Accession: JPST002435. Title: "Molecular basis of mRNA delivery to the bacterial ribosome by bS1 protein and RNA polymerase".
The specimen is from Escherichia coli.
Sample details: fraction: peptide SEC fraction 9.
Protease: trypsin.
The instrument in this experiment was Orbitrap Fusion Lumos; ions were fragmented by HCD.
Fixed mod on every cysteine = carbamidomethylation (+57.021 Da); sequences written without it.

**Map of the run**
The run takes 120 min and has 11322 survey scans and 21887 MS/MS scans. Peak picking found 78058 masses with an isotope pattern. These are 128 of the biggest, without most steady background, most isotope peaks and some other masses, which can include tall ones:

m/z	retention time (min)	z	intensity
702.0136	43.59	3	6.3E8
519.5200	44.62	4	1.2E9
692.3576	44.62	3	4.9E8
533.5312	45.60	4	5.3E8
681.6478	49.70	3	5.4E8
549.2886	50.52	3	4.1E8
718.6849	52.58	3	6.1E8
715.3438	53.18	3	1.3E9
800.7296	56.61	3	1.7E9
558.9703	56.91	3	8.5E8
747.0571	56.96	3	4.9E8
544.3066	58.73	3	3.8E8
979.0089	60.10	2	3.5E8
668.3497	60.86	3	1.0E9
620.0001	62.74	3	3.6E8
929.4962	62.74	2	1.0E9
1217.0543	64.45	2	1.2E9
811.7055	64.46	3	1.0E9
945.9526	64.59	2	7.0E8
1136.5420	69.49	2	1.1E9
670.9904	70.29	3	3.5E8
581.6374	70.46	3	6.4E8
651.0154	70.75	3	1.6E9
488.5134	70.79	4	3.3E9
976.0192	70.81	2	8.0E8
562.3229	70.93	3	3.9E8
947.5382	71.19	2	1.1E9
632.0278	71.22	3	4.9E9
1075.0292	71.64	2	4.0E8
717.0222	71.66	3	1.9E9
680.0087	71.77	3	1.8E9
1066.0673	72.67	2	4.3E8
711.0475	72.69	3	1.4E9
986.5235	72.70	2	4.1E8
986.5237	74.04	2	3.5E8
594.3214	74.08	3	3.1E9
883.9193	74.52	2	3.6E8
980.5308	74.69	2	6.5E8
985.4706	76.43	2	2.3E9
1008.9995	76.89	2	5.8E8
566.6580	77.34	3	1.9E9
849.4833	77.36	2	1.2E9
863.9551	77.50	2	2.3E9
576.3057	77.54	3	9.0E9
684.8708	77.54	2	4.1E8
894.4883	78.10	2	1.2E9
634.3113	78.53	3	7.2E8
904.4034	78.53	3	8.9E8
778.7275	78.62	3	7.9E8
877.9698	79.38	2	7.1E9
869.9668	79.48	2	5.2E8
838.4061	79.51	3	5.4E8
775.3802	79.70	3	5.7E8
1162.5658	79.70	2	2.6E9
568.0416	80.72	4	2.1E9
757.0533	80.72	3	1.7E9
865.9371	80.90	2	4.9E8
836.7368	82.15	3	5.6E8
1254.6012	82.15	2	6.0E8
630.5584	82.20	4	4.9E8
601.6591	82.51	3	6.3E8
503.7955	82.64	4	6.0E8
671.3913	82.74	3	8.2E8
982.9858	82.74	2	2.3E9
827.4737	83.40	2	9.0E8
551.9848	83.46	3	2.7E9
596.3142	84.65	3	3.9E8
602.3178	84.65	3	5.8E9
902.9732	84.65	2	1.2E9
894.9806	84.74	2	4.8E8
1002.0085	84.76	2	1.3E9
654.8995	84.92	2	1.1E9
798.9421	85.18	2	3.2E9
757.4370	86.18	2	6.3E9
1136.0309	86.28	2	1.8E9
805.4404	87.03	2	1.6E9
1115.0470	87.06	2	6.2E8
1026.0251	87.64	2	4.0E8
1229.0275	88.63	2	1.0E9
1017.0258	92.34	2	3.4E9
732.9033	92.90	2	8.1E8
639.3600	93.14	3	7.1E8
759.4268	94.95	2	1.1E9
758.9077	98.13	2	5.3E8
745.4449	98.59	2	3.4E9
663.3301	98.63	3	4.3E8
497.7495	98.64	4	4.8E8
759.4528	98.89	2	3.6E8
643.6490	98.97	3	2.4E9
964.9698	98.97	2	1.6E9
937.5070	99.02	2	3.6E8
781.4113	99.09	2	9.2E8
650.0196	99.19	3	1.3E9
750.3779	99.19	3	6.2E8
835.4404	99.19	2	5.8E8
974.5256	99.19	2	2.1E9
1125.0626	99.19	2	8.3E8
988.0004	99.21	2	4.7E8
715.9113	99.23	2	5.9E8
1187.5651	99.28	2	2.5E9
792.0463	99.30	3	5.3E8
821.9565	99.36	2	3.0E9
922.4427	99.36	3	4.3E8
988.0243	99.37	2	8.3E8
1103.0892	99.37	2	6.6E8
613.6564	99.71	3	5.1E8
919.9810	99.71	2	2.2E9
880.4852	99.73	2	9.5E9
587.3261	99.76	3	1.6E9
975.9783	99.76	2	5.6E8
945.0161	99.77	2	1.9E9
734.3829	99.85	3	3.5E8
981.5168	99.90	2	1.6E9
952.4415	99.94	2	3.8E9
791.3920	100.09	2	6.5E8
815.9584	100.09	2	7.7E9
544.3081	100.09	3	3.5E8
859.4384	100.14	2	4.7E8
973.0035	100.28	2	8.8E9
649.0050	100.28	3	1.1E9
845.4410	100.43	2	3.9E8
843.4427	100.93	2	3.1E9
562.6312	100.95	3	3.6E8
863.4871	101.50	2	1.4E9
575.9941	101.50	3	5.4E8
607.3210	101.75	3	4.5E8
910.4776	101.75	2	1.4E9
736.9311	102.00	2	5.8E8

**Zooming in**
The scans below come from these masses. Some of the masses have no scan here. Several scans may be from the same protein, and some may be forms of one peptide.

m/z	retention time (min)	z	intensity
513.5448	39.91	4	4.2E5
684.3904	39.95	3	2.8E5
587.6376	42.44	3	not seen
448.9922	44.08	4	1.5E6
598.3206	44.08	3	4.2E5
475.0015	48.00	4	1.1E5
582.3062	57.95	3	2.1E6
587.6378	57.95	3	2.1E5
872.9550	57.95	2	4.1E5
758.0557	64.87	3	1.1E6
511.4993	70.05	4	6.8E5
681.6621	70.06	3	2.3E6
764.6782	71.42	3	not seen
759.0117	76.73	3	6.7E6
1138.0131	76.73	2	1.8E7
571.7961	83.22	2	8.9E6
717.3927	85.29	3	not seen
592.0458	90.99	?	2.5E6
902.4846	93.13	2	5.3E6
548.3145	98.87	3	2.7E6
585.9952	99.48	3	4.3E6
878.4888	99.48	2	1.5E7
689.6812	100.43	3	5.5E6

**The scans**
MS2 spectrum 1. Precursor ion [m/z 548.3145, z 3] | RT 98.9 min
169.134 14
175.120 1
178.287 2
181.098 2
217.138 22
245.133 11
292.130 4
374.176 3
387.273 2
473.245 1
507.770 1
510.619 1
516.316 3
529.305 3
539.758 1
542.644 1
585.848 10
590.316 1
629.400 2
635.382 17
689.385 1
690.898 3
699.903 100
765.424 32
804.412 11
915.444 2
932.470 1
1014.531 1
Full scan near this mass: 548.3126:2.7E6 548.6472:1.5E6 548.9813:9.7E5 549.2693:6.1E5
Suggested sequence: LMEVIREE(me)LELVR
Conf.: 35%
Other candidates: LMEVIRE(me)ELELVR, probability 35%; LMEVIR(me)EELELVR, probability 15%
Fragment ions under the best match: 175.12 [y1] | 217.14 [a2] | 245.13 [b2] | 374.18 [b3] | 387.27 [y3] | 473.25 [b4] | 507.77 [b8 2+] | 510.62 [y12 3+] | 516.32 [y4] | 529.31 [y8 2+] | 585.85 [y9 2+] | 629.40 [y5] | 635.38 [y10 2+] | 690.90 [y11-H2O 2+] | 699.90 [y11 2+] | 765.42 [y12 2+] | 1014.53 [b8]

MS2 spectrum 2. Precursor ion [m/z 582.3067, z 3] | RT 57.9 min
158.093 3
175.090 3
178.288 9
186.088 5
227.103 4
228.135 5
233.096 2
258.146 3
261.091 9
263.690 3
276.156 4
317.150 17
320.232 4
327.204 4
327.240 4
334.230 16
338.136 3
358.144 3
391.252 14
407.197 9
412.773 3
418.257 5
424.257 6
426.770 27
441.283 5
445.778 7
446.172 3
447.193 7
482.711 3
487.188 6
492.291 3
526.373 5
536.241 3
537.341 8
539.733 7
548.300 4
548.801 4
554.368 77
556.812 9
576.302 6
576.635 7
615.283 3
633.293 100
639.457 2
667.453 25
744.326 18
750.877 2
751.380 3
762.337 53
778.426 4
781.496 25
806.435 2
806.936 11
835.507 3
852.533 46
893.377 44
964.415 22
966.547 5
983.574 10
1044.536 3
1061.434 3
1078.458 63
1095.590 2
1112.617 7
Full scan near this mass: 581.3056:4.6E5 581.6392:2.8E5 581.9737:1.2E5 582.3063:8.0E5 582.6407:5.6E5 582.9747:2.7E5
Suggested sequence: KVVNIINAMEPEMEK
Conf.: 99%
Fragment ions: 158.09 [internal NA-CO] | 186.09 [internal NA] | 227.10 [internal EP] | 228.14 [internal NI] | 233.10 [internal ME-CO] | 258.15 [y2-H2O] | 261.09 [internal ME] | 276.16 [y2] | 317.15 [y5 2+] | 327.20 [internal VNI] | 327.24 [b3] | 334.23 [b6 2+] | 358.14 [internal MEP] | 391.25 [b7 2+] | 407.20 [y3] | 418.26 [b8-NH3 2+] | 424.26 [b4-NH3] | 426.77 [b8 2+] | 441.28 [b4] | 446.17 [internal NAME] | 447.19 [y7 2+] | 482.71 [y8 2+] | 487.19 [internal MEPE] | 492.29 [b9 2+] | 526.37 [a5] | 536.24 [y4] | 537.34 [b5-NH3] | 539.73 [y9 2+] | 548.30 [b10-NH3 2+] | 548.80 [b10-NH3 2+ isotope] | 554.37 [b5] | 556.81 [b10 2+] | 576.30 [precursor-H2O 3+] | 576.64 [precursor-NH3 3+] | 615.28 [y5-H2O] | 633.29 [y5] | 639.46 [a6] | 667.45 [b6] | 744.33 [y6-H2O] | 762.34 [y6] | 781.50 [b7] | 835.51 [b8-NH3] | 852.53 [b8] | 893.38 [y7] | 964.42 [y8] | 966.55 [b9-NH3] | 983.57 [b9] | 1061.43 [y9-NH3] | 1078.46 [y9] | 1095.59 [b10-NH3] | 1112.62 [b10]

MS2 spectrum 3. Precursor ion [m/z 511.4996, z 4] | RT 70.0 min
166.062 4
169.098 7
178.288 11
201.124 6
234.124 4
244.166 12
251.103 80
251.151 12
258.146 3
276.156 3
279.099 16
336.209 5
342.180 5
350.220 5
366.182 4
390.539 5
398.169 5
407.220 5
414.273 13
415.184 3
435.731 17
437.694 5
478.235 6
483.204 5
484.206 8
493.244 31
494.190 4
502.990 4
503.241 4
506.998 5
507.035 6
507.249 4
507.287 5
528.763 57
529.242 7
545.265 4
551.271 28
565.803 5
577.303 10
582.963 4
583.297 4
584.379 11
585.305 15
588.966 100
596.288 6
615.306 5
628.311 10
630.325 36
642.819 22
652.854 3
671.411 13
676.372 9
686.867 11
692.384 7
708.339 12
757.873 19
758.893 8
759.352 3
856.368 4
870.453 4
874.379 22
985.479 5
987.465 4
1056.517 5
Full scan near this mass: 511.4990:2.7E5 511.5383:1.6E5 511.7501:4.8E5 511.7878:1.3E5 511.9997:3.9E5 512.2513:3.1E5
Suggested sequence: DYIHVMDLADGHVVAMEK
Conf.: 99%
Fragment ions: 251.10 [a2] | 251.15 [internal IH] | 258.15 [y2-H2O] | 276.16 [y2] | 279.10 [b2] | 350.22 [internal IHV] | 390.54 [y11 3+] | 407.22 [y7 2+] | 415.18 [internal DLAD] | 435.73 [y8 2+] | 437.69 [b7 2+] | 478.24 [y4] | 483.20 [internal HVMD] | 493.24 [y9 2+] | 507.00 [precursor-H2O 4+] | 507.25 [precursor-H2O 4+ isotope] | 528.76 [y10 2+] | 529.24 [b4] | 551.27 [y15 3+] | 577.30 [y5] | 585.31 [y11 2+] | 588.97 [y16 3+] | 628.31 [b5] | 642.82 [y12 2+] | 676.37 [y6] | 708.34 [y13 2+] | 757.87 [y14 2+] | 759.35 [b6] | 856.37 [b7-H2O] | 870.45 [y8] | 874.38 [b7] | 985.48 [y9] | 987.47 [b8] | 1056.52 [y10]

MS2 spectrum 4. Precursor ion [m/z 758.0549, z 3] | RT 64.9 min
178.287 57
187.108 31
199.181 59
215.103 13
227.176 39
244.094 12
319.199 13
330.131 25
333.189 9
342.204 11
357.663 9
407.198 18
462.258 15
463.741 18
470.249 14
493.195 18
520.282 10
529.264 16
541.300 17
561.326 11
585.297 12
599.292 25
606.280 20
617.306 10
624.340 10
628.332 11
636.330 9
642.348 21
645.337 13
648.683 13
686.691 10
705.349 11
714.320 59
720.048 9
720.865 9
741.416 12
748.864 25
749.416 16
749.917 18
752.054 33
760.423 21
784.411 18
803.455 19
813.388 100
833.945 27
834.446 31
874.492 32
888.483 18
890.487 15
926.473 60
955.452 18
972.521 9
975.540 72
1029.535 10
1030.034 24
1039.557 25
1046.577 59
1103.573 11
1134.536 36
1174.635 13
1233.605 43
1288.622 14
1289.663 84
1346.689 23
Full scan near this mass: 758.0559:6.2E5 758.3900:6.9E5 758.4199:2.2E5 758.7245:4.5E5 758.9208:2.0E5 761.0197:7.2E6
Suggested sequence: DVDYIVKDGEVIIVDEHTGR
Conf.: 99%
Fragment ions: 187.11 [a2] | 199.18 [internal II-CO] | 215.10 [b2] | 227.18 [internal II] | 330.13 [b3] | 333.19 [y3] | 342.20 [internal EVI] | 357.66 [y6 2+] | 407.20 [y7 2+] | 463.74 [y8 2+] | 470.25 [y4] | 493.20 [b4] | 520.28 [y9 2+] | 599.29 [y5] | 606.28 [b5] | 617.31 [b11 2+] | 686.69 [y18 3+] | 705.35 [b6] | 714.32 [y6] | 752.05 [precursor-H2O 3+] | 784.41 [y14 2+] | 813.39 [y7] | 833.95 [y15 2+] | 834.45 [y15 2+ isotope] | 890.49 [y16 2+] | 926.47 [y8] | 1029.54 [y18 2+] | 1030.03 [y18 2+ isotope] | 1039.56 [y9] | 1134.54 [b10] | 1233.61 [b11] | 1346.69 [b12]

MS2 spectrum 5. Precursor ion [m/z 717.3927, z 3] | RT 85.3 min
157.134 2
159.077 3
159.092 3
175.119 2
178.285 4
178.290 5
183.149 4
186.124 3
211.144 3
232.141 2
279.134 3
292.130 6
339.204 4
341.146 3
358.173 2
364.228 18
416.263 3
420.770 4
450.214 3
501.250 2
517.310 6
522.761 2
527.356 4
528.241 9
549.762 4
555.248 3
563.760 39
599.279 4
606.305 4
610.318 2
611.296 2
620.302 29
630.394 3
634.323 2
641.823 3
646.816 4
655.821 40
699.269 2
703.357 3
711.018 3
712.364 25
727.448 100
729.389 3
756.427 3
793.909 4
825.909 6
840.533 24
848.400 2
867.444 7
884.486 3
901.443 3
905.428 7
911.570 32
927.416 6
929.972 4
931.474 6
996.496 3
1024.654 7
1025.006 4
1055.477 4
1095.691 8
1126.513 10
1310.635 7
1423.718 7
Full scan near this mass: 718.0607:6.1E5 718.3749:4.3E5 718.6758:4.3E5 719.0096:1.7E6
Suggested sequence: GFHNCTPIQALALPLTLAGR
Conf.: 99%
Fragment ions: 175.12 [y1] | 183.15 [internal PI-CO] | 211.14 [internal PI] | 232.14 [y2] | 339.20 [internal PIQ] | 364.23 [y7 2+] | 416.26 [y4] | 420.77 [y8 2+] | 517.31 [y5] | 528.24 [b9 2+] | 555.25 [b10-NH3 2+] | 563.76 [b10 2+] | 611.30 [b11-H2O 2+] | 620.30 [b11 2+] | 630.39 [y6] | 646.82 [b12-H2O 2+] | 655.82 [b12 2+] | 699.27 [b6-H2O] | 703.36 [b13-H2O 2+] | 712.36 [b13 2+] | 727.45 [y7] | 840.53 [y8] | 911.57 [y9] | 927.42 [b8] | 1024.65 [y10] | 1055.48 [b9] | 1095.69 [y11] | 1126.51 [b10] | 1310.64 [b12] | 1423.72 [b13]

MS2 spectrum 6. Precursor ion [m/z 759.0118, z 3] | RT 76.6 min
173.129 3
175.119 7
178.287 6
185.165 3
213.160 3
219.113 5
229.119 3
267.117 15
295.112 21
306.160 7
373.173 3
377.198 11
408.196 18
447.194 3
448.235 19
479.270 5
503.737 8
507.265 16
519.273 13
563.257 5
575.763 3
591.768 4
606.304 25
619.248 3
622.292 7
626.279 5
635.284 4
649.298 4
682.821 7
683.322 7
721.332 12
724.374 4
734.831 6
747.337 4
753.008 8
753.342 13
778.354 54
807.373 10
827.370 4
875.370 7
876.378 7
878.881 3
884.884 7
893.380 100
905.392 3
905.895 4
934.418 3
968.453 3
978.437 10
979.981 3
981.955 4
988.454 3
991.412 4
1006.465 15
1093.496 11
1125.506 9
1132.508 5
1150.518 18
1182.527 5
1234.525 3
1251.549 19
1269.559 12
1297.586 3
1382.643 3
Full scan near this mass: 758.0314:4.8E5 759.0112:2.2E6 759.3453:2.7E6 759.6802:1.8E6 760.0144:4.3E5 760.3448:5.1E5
Suggested sequence: YMLVDGQGNFGSIDGDSAAAMR
Conf.: 99%
Fragment ions: 175.12 [y1] | 185.17 [internal LV-CO] | 213.16 [internal LV] | 229.12 [internal ID] | 267.12 [a2] | 295.11 [b2] | 306.16 [y2] | 373.17 [internal GSID] | 377.20 [y3] | 408.20 [b3] | 447.19 [y9 2+] | 448.24 [y4] | 479.27 [a4] | 503.74 [y10 2+] | 507.27 [b4] | 519.27 [y5] | 575.76 [y12 2+] | 606.30 [y6] | 622.29 [b5] | 649.30 [y13 2+] | 721.33 [y7] | 734.83 [y15 2+] | 753.01 [precursor-H2O 3+] | 753.34 [precursor-NH3 3+] | 778.35 [y8] | 807.37 [b7] | 827.37 [y17 2+] | 875.37 [y9-H2O] | 876.38 [y18-NH3 2+] | 884.88 [y18 2+] | 893.38 [y9] | 934.42 [y19 2+] | 978.44 [b9] | 981.96 [y20-H2O 2+] | 988.45 [y10-H2O] | 1006.47 [y10] | 1093.50 [y11] | 1125.51 [b10] | 1132.51 [y12-H2O] | 1150.52 [y12] | 1182.53 [b11] | 1251.55 [b12-H2O] | 1269.56 [b12] | 1297.59 [y13] | 1382.64 [b13]

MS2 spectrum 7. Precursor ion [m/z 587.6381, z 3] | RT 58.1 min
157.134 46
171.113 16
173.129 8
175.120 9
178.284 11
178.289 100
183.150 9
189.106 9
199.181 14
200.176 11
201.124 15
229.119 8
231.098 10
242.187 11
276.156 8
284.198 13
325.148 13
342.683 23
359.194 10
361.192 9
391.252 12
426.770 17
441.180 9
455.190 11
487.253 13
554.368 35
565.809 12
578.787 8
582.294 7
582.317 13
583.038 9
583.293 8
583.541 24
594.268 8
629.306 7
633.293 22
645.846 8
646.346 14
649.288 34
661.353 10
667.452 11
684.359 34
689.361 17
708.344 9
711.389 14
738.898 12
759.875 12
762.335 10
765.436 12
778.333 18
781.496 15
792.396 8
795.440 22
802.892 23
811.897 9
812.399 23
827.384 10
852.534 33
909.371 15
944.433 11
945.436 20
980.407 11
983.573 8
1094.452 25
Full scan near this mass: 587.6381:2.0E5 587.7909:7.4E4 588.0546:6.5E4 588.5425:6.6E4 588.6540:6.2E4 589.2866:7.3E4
Relative to scan 2, the neutral mass is about 15.99 Da heavier. The peaks in common include scan 2's b5, b6, b7, b7 2+, b8, b8 2+, b9 and y2. Moved by the same mass, divided by the ion's charge: scan 2's y5 to 649.29, y5 2+ to 325.15, y6 to 778.33, y7 to 909.37, y7 2+ to 455.19.
Suggested sequence: KVVNIINAMEPEM(ox)EK
Conf.: 98%
Fragment ions: 200.18 [a2] | 276.16 [y2] | 325.15 [y5 2+] | 359.19 [y3-CH4SO] | 391.25 [b7 2+] | 426.77 [b8 2+] | 455.19 [y7 2+] | 554.37 [b5] | 649.29 [y5] | 661.35 [b12-NH3 2+] | 667.45 [b6] | 778.33 [y6] | 781.50 [b7] | 852.53 [b8] | 909.37 [y7] | 980.41 [y8] | 983.57 [b9] | 1094.45 [y9]

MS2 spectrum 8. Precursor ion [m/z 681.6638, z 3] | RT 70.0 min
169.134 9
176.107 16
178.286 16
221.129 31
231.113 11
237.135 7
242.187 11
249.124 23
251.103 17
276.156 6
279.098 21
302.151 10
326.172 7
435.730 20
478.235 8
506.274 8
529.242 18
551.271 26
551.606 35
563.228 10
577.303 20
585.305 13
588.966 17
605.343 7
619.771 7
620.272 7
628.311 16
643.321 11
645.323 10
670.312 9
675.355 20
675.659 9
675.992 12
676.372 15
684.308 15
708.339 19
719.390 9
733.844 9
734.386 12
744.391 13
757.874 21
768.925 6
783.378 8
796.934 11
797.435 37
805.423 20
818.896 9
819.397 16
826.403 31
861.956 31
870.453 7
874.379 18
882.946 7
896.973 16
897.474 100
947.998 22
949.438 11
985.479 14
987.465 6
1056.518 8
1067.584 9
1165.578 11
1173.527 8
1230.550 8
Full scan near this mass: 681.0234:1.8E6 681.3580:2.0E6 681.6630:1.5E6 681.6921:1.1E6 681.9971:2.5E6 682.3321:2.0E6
The same neutral mass as scan 3, in a different charge state and at about the same time. Shared peaks include that scan's y8 2+, y9, y10, y11 2+, y13 2+, y14 2+, y15 3+ and y16 3+.
Suggested sequence: DYIHVMDLADGHVVAMEK
Conf.: 99%
Fragment ions: 251.10 [a2] | 276.16 [y2] | 279.10 [b2] | 435.73 [y8 2+] | 478.24 [y4] | 529.24 [b4] | 551.27 [y15 3+] | 551.61 [y15 3+ isotope] | 577.30 [y5] | 585.31 [y11 2+] | 588.97 [y16 3+] | 628.31 [b5] | 643.32 [y17 3+] | 675.66 [precursor-H2O 3+] | 675.99 [precursor-NH3 3+] | 676.37 [y6] | 684.31 [b12 2+] | 708.34 [y13 2+] | 733.84 [b13 2+] | 757.87 [y14 2+] | 783.38 [b14 2+] | 818.90 [b15 2+] | 819.40 [b15 2+ isotope] | 826.40 [y15 2+] | 870.45 [y8] | 874.38 [b7] | 882.95 [y16 2+] | 985.48 [y9] | 987.47 [b8] | 1056.52 [y10] | 1173.53 [b10] | 1230.55 [b11]

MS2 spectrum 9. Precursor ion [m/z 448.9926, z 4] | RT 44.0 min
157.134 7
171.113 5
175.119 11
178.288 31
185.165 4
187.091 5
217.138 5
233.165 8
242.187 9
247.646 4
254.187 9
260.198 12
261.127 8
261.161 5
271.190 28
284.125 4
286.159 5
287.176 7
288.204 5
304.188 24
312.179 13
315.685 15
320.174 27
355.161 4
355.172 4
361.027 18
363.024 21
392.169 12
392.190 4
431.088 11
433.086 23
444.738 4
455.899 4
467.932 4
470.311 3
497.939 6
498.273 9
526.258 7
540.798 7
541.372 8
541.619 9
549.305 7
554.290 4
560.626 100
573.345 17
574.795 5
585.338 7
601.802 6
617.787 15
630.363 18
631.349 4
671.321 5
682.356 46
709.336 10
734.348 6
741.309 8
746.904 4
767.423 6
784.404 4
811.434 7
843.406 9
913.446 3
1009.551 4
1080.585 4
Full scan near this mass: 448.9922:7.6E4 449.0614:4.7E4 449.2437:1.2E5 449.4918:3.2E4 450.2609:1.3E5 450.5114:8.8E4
Suggested sequence: LGMKPGEAIEHPWVTK
Conf.: 99%
Fragment ions: 171.11 [b2] | 284.13 [internal PGE] | 315.69 [y5 2+] | 355.16 [internal PGEA] | 444.74 [precursor-NH3 4+] | 497.94 [y13 3+] | 498.27 [y13 3+ isotope] | 540.80 [y9 2+] | 541.62 [y14 3+] | 560.63 [y15 3+] | 630.36 [y5] | 682.36 [y12 2+] | 767.42 [y6] | 784.40 [b8] | 1009.55 [y8] | 1080.59 [y9]

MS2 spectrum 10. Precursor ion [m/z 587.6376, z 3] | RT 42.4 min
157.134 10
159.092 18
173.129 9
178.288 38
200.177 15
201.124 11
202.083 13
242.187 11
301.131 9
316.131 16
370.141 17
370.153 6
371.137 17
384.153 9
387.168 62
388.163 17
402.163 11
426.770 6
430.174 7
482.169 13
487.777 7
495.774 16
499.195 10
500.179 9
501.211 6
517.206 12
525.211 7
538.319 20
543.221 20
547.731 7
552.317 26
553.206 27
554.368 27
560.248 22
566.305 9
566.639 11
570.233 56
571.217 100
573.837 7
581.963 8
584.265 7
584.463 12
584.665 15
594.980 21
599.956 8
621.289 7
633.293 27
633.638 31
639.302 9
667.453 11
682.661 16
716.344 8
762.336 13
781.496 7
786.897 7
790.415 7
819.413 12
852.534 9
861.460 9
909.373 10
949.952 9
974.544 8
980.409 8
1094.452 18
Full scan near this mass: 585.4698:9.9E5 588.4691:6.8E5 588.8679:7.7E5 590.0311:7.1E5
Same precursor as scan 7, but 16 min earlier. A modification may sit on another residue here, which would move the fragments between the two sites. Recurring here: that scan's b5, b6, b7, b8, b8 2+, y7, y8 and y9.
Suggested sequence: KVVNIINAM(ox)EPEMEK
Conf.: 90%
Fragment ions: 200.18 [a2] | 426.77 [b8 2+] | 547.73 [y9 2+] | 554.37 [b5] | 566.31 [precursor-CH4SO 3+] | 566.64 [precursor-CH4SO 3+ isotope] | 581.96 [precursor-NH3 3+] | 633.29 [y5] | 667.45 [b6] | 762.34 [y6] | 781.50 [b7] | 852.53 [b8] | 909.37 [y7] | 980.41 [y8] | 1094.45 [y9]

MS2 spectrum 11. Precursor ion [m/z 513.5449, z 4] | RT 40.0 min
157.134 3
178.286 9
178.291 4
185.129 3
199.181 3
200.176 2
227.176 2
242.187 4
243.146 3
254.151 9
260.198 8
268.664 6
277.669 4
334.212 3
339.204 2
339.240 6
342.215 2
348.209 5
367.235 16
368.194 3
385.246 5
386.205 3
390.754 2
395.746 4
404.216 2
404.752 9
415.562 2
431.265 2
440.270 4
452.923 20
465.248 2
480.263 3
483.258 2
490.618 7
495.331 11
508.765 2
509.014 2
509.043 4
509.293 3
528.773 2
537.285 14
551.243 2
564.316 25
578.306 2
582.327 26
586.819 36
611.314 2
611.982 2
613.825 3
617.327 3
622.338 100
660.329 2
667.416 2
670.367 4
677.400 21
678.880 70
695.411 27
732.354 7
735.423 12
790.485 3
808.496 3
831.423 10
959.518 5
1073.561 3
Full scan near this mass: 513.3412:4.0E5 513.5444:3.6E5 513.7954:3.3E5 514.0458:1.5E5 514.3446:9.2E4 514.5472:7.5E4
Suggested sequence: EGKAPVILAVNKVDNVQEK
Conf.: 99%
Fragment ions: 157.13 [internal LA-CO] | 185.13 [internal LA] | 199.18 [internal IL-CO] | 227.18 [internal IL] | 243.15 [internal NK] | 339.20 [b7-H2O 2+] | 342.22 [internal VNK] | 348.21 [b7 2+] | 368.19 [b4-H2O] | 386.21 [b4] | 395.75 [b8-H2O 2+] | 404.22 [y3] | 404.75 [b8 2+] | 431.27 [b9-H2O 2+] | 440.27 [b9 2+] | 452.92 [y12 3+] | 465.25 [b5-H2O] | 480.26 [y8 2+] | 483.26 [b5] | 490.62 [y13 3+] | 509.04 [precursor-H2O 4+] | 509.29 [precursor-NH3 4+] | 528.77 [y9-NH3 2+] | 537.29 [y9 2+] | 564.32 [b6-H2O] | 578.31 [y10-NH3 2+] | 582.33 [b6] | 586.82 [y10 2+] | 613.83 [y11-NH3 2+] | 617.33 [y5] | 622.34 [y11 2+] | 667.42 [a7] | 670.37 [y12-NH3 2+] | 677.40 [b7-H2O] | 678.88 [y12 2+] | 695.41 [b7] | 732.35 [y6] | 735.42 [y13 2+] | 790.49 [b8-H2O] | 808.50 [b8] | 831.42 [y7] | 959.52 [y8] | 1073.56 [y9]

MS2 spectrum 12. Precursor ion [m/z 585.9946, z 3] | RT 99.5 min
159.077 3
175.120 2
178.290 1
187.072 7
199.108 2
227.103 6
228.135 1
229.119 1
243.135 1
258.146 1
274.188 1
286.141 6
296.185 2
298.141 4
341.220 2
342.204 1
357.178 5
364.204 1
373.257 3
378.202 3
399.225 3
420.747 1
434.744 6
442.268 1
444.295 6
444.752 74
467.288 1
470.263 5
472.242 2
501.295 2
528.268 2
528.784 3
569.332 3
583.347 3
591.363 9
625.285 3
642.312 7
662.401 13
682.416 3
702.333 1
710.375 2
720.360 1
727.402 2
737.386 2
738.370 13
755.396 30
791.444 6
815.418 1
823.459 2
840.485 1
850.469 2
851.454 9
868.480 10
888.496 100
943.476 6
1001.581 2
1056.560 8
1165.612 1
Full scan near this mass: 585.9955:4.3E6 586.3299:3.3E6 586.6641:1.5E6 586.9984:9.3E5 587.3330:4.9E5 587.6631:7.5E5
Suggested sequence: GEVLENLIPEAFAVVR
Conf.: 99%
Fragment ions: 159.08 [a2] | 175.12 [y1] | 187.07 [b2] | 199.11 [internal PE-CO] | 227.10 [internal PE] | 228.14 [internal NL] | 229.12 [internal EV] | 243.14 [internal LE] | 258.15 [a3] | 274.19 [y2] | 286.14 [b3] | 296.19 [y5 2+] | 298.14 [internal PEA] | 341.22 [internal NLI] | 342.20 [internal EVL] | 357.18 [internal LEN] | 373.26 [y3] | 399.23 [b4] | 444.30 [y4] | 444.75 [y8 2+] | 470.26 [internal LENL] | 501.30 [y9 2+] | 528.27 [b5] | 591.36 [y5] | 625.29 [b6-NH3] | 642.31 [b6] | 662.40 [y6] | 727.40 [y13-NH3 2+] | 737.39 [b7-H2O] | 738.37 [b7-NH3] | 755.40 [b7] | 791.44 [y7] | 840.49 [a8] | 850.47 [b8-H2O] | 851.45 [b8-NH3] | 868.48 [b8] | 888.50 [y8] | 1001.58 [y9] | 1165.61 [b11]

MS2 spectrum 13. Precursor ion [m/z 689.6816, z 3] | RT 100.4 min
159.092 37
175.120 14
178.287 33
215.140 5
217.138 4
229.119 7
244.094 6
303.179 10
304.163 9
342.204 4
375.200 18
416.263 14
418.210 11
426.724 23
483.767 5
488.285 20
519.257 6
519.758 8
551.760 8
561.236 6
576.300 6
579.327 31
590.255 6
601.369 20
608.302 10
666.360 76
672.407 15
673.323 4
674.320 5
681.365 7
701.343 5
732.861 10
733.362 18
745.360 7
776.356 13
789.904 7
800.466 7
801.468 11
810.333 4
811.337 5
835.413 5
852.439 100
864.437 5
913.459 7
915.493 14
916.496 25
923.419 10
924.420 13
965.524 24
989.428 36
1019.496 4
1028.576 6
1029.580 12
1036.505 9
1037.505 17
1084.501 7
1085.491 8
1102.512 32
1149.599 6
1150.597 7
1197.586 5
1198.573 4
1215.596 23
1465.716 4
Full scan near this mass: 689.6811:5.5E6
Suggested sequence: LMDNSLAEDLLWSYLQR
Conf.: 99%
Fragment ions: 159.09 [Imm-W] | 175.12 [y1] | 217.14 [a2] | 229.12 [internal DL] | 303.18 [y2] | 342.20 [internal DLL] | 416.26 [y3] | 418.21 [y6-NH3 2+] | 426.72 [y6 2+] | 561.24 [b5] | 579.33 [y4] | 608.30 [y15 3+] | 666.36 [y5] | 674.32 [b6] | 745.36 [b7] | 835.41 [y6-NH3] | 852.44 [y6] | 965.52 [y7] | 989.43 [b9] | 1084.50 [b10-H2O] | 1085.49 [b10-NH3] | 1102.51 [b10] | 1197.59 [b11-H2O] | 1198.57 [b11-NH3] | 1215.60 [b11]

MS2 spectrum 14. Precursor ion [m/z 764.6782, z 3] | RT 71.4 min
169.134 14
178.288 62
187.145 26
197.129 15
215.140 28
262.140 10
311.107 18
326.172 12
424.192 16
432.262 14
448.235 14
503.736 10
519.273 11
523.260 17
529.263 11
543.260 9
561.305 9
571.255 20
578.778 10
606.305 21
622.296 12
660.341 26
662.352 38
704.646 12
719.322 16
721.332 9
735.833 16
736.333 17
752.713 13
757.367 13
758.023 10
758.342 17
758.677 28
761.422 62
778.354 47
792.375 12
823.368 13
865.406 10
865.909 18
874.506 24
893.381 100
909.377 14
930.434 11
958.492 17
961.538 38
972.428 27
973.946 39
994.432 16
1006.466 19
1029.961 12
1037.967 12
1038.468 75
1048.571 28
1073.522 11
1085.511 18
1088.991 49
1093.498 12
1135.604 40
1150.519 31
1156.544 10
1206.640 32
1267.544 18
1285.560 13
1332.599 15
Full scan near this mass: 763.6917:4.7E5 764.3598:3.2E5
Suggested sequence: YM(ox)LVDGQGNFGSIDGDSAAAMR selected as M+1
Conf.: 99%
Fragment ions: 311.11 [b2] | 424.19 [b3] | 448.24 [y4] | 503.74 [y10 2+] | 519.27 [y5] | 523.26 [b4] | 606.31 [y6] | 721.33 [y7] | 758.34 [precursor-H2O 3+] | 758.68 [precursor-H2O 3+ isotope] | 778.35 [y8] | 823.37 [b7] | 893.38 [y9] | 930.43 [b9-CH4SO] | 994.43 [b9] | 1006.47 [y10] | 1093.50 [y11] | 1150.52 [y12] | 1267.54 [b12-H2O] | 1285.56 [b12]

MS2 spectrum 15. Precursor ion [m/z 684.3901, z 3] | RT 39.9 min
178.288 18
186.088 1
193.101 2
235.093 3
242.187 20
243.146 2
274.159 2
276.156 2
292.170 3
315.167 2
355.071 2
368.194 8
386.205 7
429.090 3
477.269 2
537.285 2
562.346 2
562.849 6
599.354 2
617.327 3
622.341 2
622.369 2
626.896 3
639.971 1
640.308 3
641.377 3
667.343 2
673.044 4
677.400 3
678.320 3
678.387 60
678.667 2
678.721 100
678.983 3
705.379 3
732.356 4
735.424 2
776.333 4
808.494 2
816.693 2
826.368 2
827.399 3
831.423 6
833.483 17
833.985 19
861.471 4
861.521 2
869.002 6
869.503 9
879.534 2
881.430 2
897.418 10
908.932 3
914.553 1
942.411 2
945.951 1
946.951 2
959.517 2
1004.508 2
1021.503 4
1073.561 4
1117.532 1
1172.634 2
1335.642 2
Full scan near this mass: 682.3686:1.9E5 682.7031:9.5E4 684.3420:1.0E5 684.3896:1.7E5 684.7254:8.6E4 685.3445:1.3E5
Same neutral mass as scan 11, at another charge and at about the same time. Recurring here: scan 11's y5, y6, y7, y8, y9, y9 2+, y11 2+ and y13 2+.
Suggested sequence: EGKAPVILAVNKVDNVQEK
Conf.: 99%
Fragment ions: 243.15 [internal NK] | 276.16 [y2] | 315.17 [b3] | 368.19 [b4-H2O] | 386.21 [b4] | 537.29 [y9 2+] | 617.33 [y5] | 622.34 [y11 2+] | 622.37 [y17 3+] | 641.38 [y18 3+] | 677.40 [b7-H2O] | 678.39 [precursor-H2O 3+] | 678.72 [precursor-NH3 3+] | 732.36 [y6] | 735.42 [y13 2+] | 808.49 [b8] | 831.42 [y7] | 833.48 [y15 2+] | 833.99 [y15 2+ isotope] | 861.52 [b9-H2O] | 869.00 [y16 2+] | 869.50 [y16 2+ isotope] | 879.53 [b9] | 959.52 [y8] | 1073.56 [y9] | 1172.63 [y10]

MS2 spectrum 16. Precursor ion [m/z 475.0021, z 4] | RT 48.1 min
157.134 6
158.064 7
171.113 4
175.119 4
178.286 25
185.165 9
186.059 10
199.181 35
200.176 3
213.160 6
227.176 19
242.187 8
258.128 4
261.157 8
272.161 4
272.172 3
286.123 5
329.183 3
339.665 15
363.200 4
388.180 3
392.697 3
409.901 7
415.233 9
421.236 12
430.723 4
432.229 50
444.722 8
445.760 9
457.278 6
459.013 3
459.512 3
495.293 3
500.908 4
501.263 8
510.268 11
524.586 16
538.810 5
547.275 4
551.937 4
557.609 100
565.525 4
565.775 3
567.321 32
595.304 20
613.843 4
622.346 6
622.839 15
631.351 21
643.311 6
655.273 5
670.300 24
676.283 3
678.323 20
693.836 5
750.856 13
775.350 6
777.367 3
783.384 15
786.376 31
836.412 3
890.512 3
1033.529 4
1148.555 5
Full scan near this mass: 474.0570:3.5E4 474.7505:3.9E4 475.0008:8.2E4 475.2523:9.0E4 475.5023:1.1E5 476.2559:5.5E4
Suggested sequence: LLVANTHDHILCFSSR(me)
Conf.: 60%
Other candidates: anything else, probability 40%
Fragment ions: 171.11 [internal VA] | 185.17 [internal LV-CO] | 199.18 [a2] | 213.16 [internal LV] | 227.18 [b2] | 363.20 [y3] | 409.90 [b11 3+] | 500.91 [y12 3+] | 501.26 [b9 2+] | 510.27 [y4] | 524.59 [y13 3+] | 557.61 [y14 3+] | 565.78 [y9-H2O 2+] | 595.30 [y15 3+] | 643.31 [y10 2+] | 670.30 [y5] | 693.84 [y11 2+] | 750.86 [y12 2+] | 777.37 [y13-H2O 2+] | 783.38 [y6] | 786.38 [y13 2+] | 1033.53 [y8] | 1148.56 [y9]

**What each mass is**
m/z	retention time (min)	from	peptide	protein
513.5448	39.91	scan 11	EGKAPVILAVNKVDNVQEK	era
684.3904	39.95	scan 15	EGKAPVILAVNKVDNVQEK	era
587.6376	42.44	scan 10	KVVNIINAM(ox)EPEMEK	secA
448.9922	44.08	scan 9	LGMKPGEAIEHPWVTK	secA
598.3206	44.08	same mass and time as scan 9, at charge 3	LGMKPGEAIEHPWVTK	secA
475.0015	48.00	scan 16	LLVANTHDHILCFSSR(me) (uncertain)	gyrA, if the peptide is right
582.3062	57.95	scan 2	KVVNIINAMEPEMEK	secA
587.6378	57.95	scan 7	KVVNIINAMEPEM(ox)EK	secA
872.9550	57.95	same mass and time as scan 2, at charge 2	KVVNIINAMEPEMEK	secA
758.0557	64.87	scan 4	DVDYIVKDGEVIIVDEHTGR	secA
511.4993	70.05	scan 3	DYIHVMDLADGHVVAMEK	galE
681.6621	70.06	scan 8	DYIHVMDLADGHVVAMEK	galE
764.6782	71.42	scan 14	YM(ox)LVDGQGNFGSIDGDSAAAMR selected as M+1	gyrA
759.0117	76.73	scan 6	YMLVDGQGNFGSIDGDSAAAMR	gyrA
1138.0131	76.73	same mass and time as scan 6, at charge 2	YMLVDGQGNFGSIDGDSAAAMR	gyrA
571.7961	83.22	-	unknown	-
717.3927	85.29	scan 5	GFHNCTPIQALALPLTLAGR	rhlB
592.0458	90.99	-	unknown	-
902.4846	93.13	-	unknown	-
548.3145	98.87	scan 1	LMEVIREE(me)LELVR (site uncertain)	gyrA
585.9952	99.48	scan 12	GEVLENLIPEAFAVVR	secA
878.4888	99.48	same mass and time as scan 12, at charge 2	GEVLENLIPEAFAVVR	secA
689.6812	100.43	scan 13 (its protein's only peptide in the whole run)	LMDNSLAEDLLWSYLQR	ycbJ (rests on one peptide)

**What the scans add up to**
- Scans 1, 6 and 14: 2 peptides of DNA gyrase subunit A (gyrA, P0AES4). These scans cover residues 100-121 and 498-510 of its 875 residues. Scan 16 may belong here too.
- Scans 2, 4, 7, 9, 10 and 12: 4 peptides of Protein translocase subunit SecA (secA, P10408). These scans cover residues 23-37, 57-72, 323-342 and 610-625 of its 901 residues.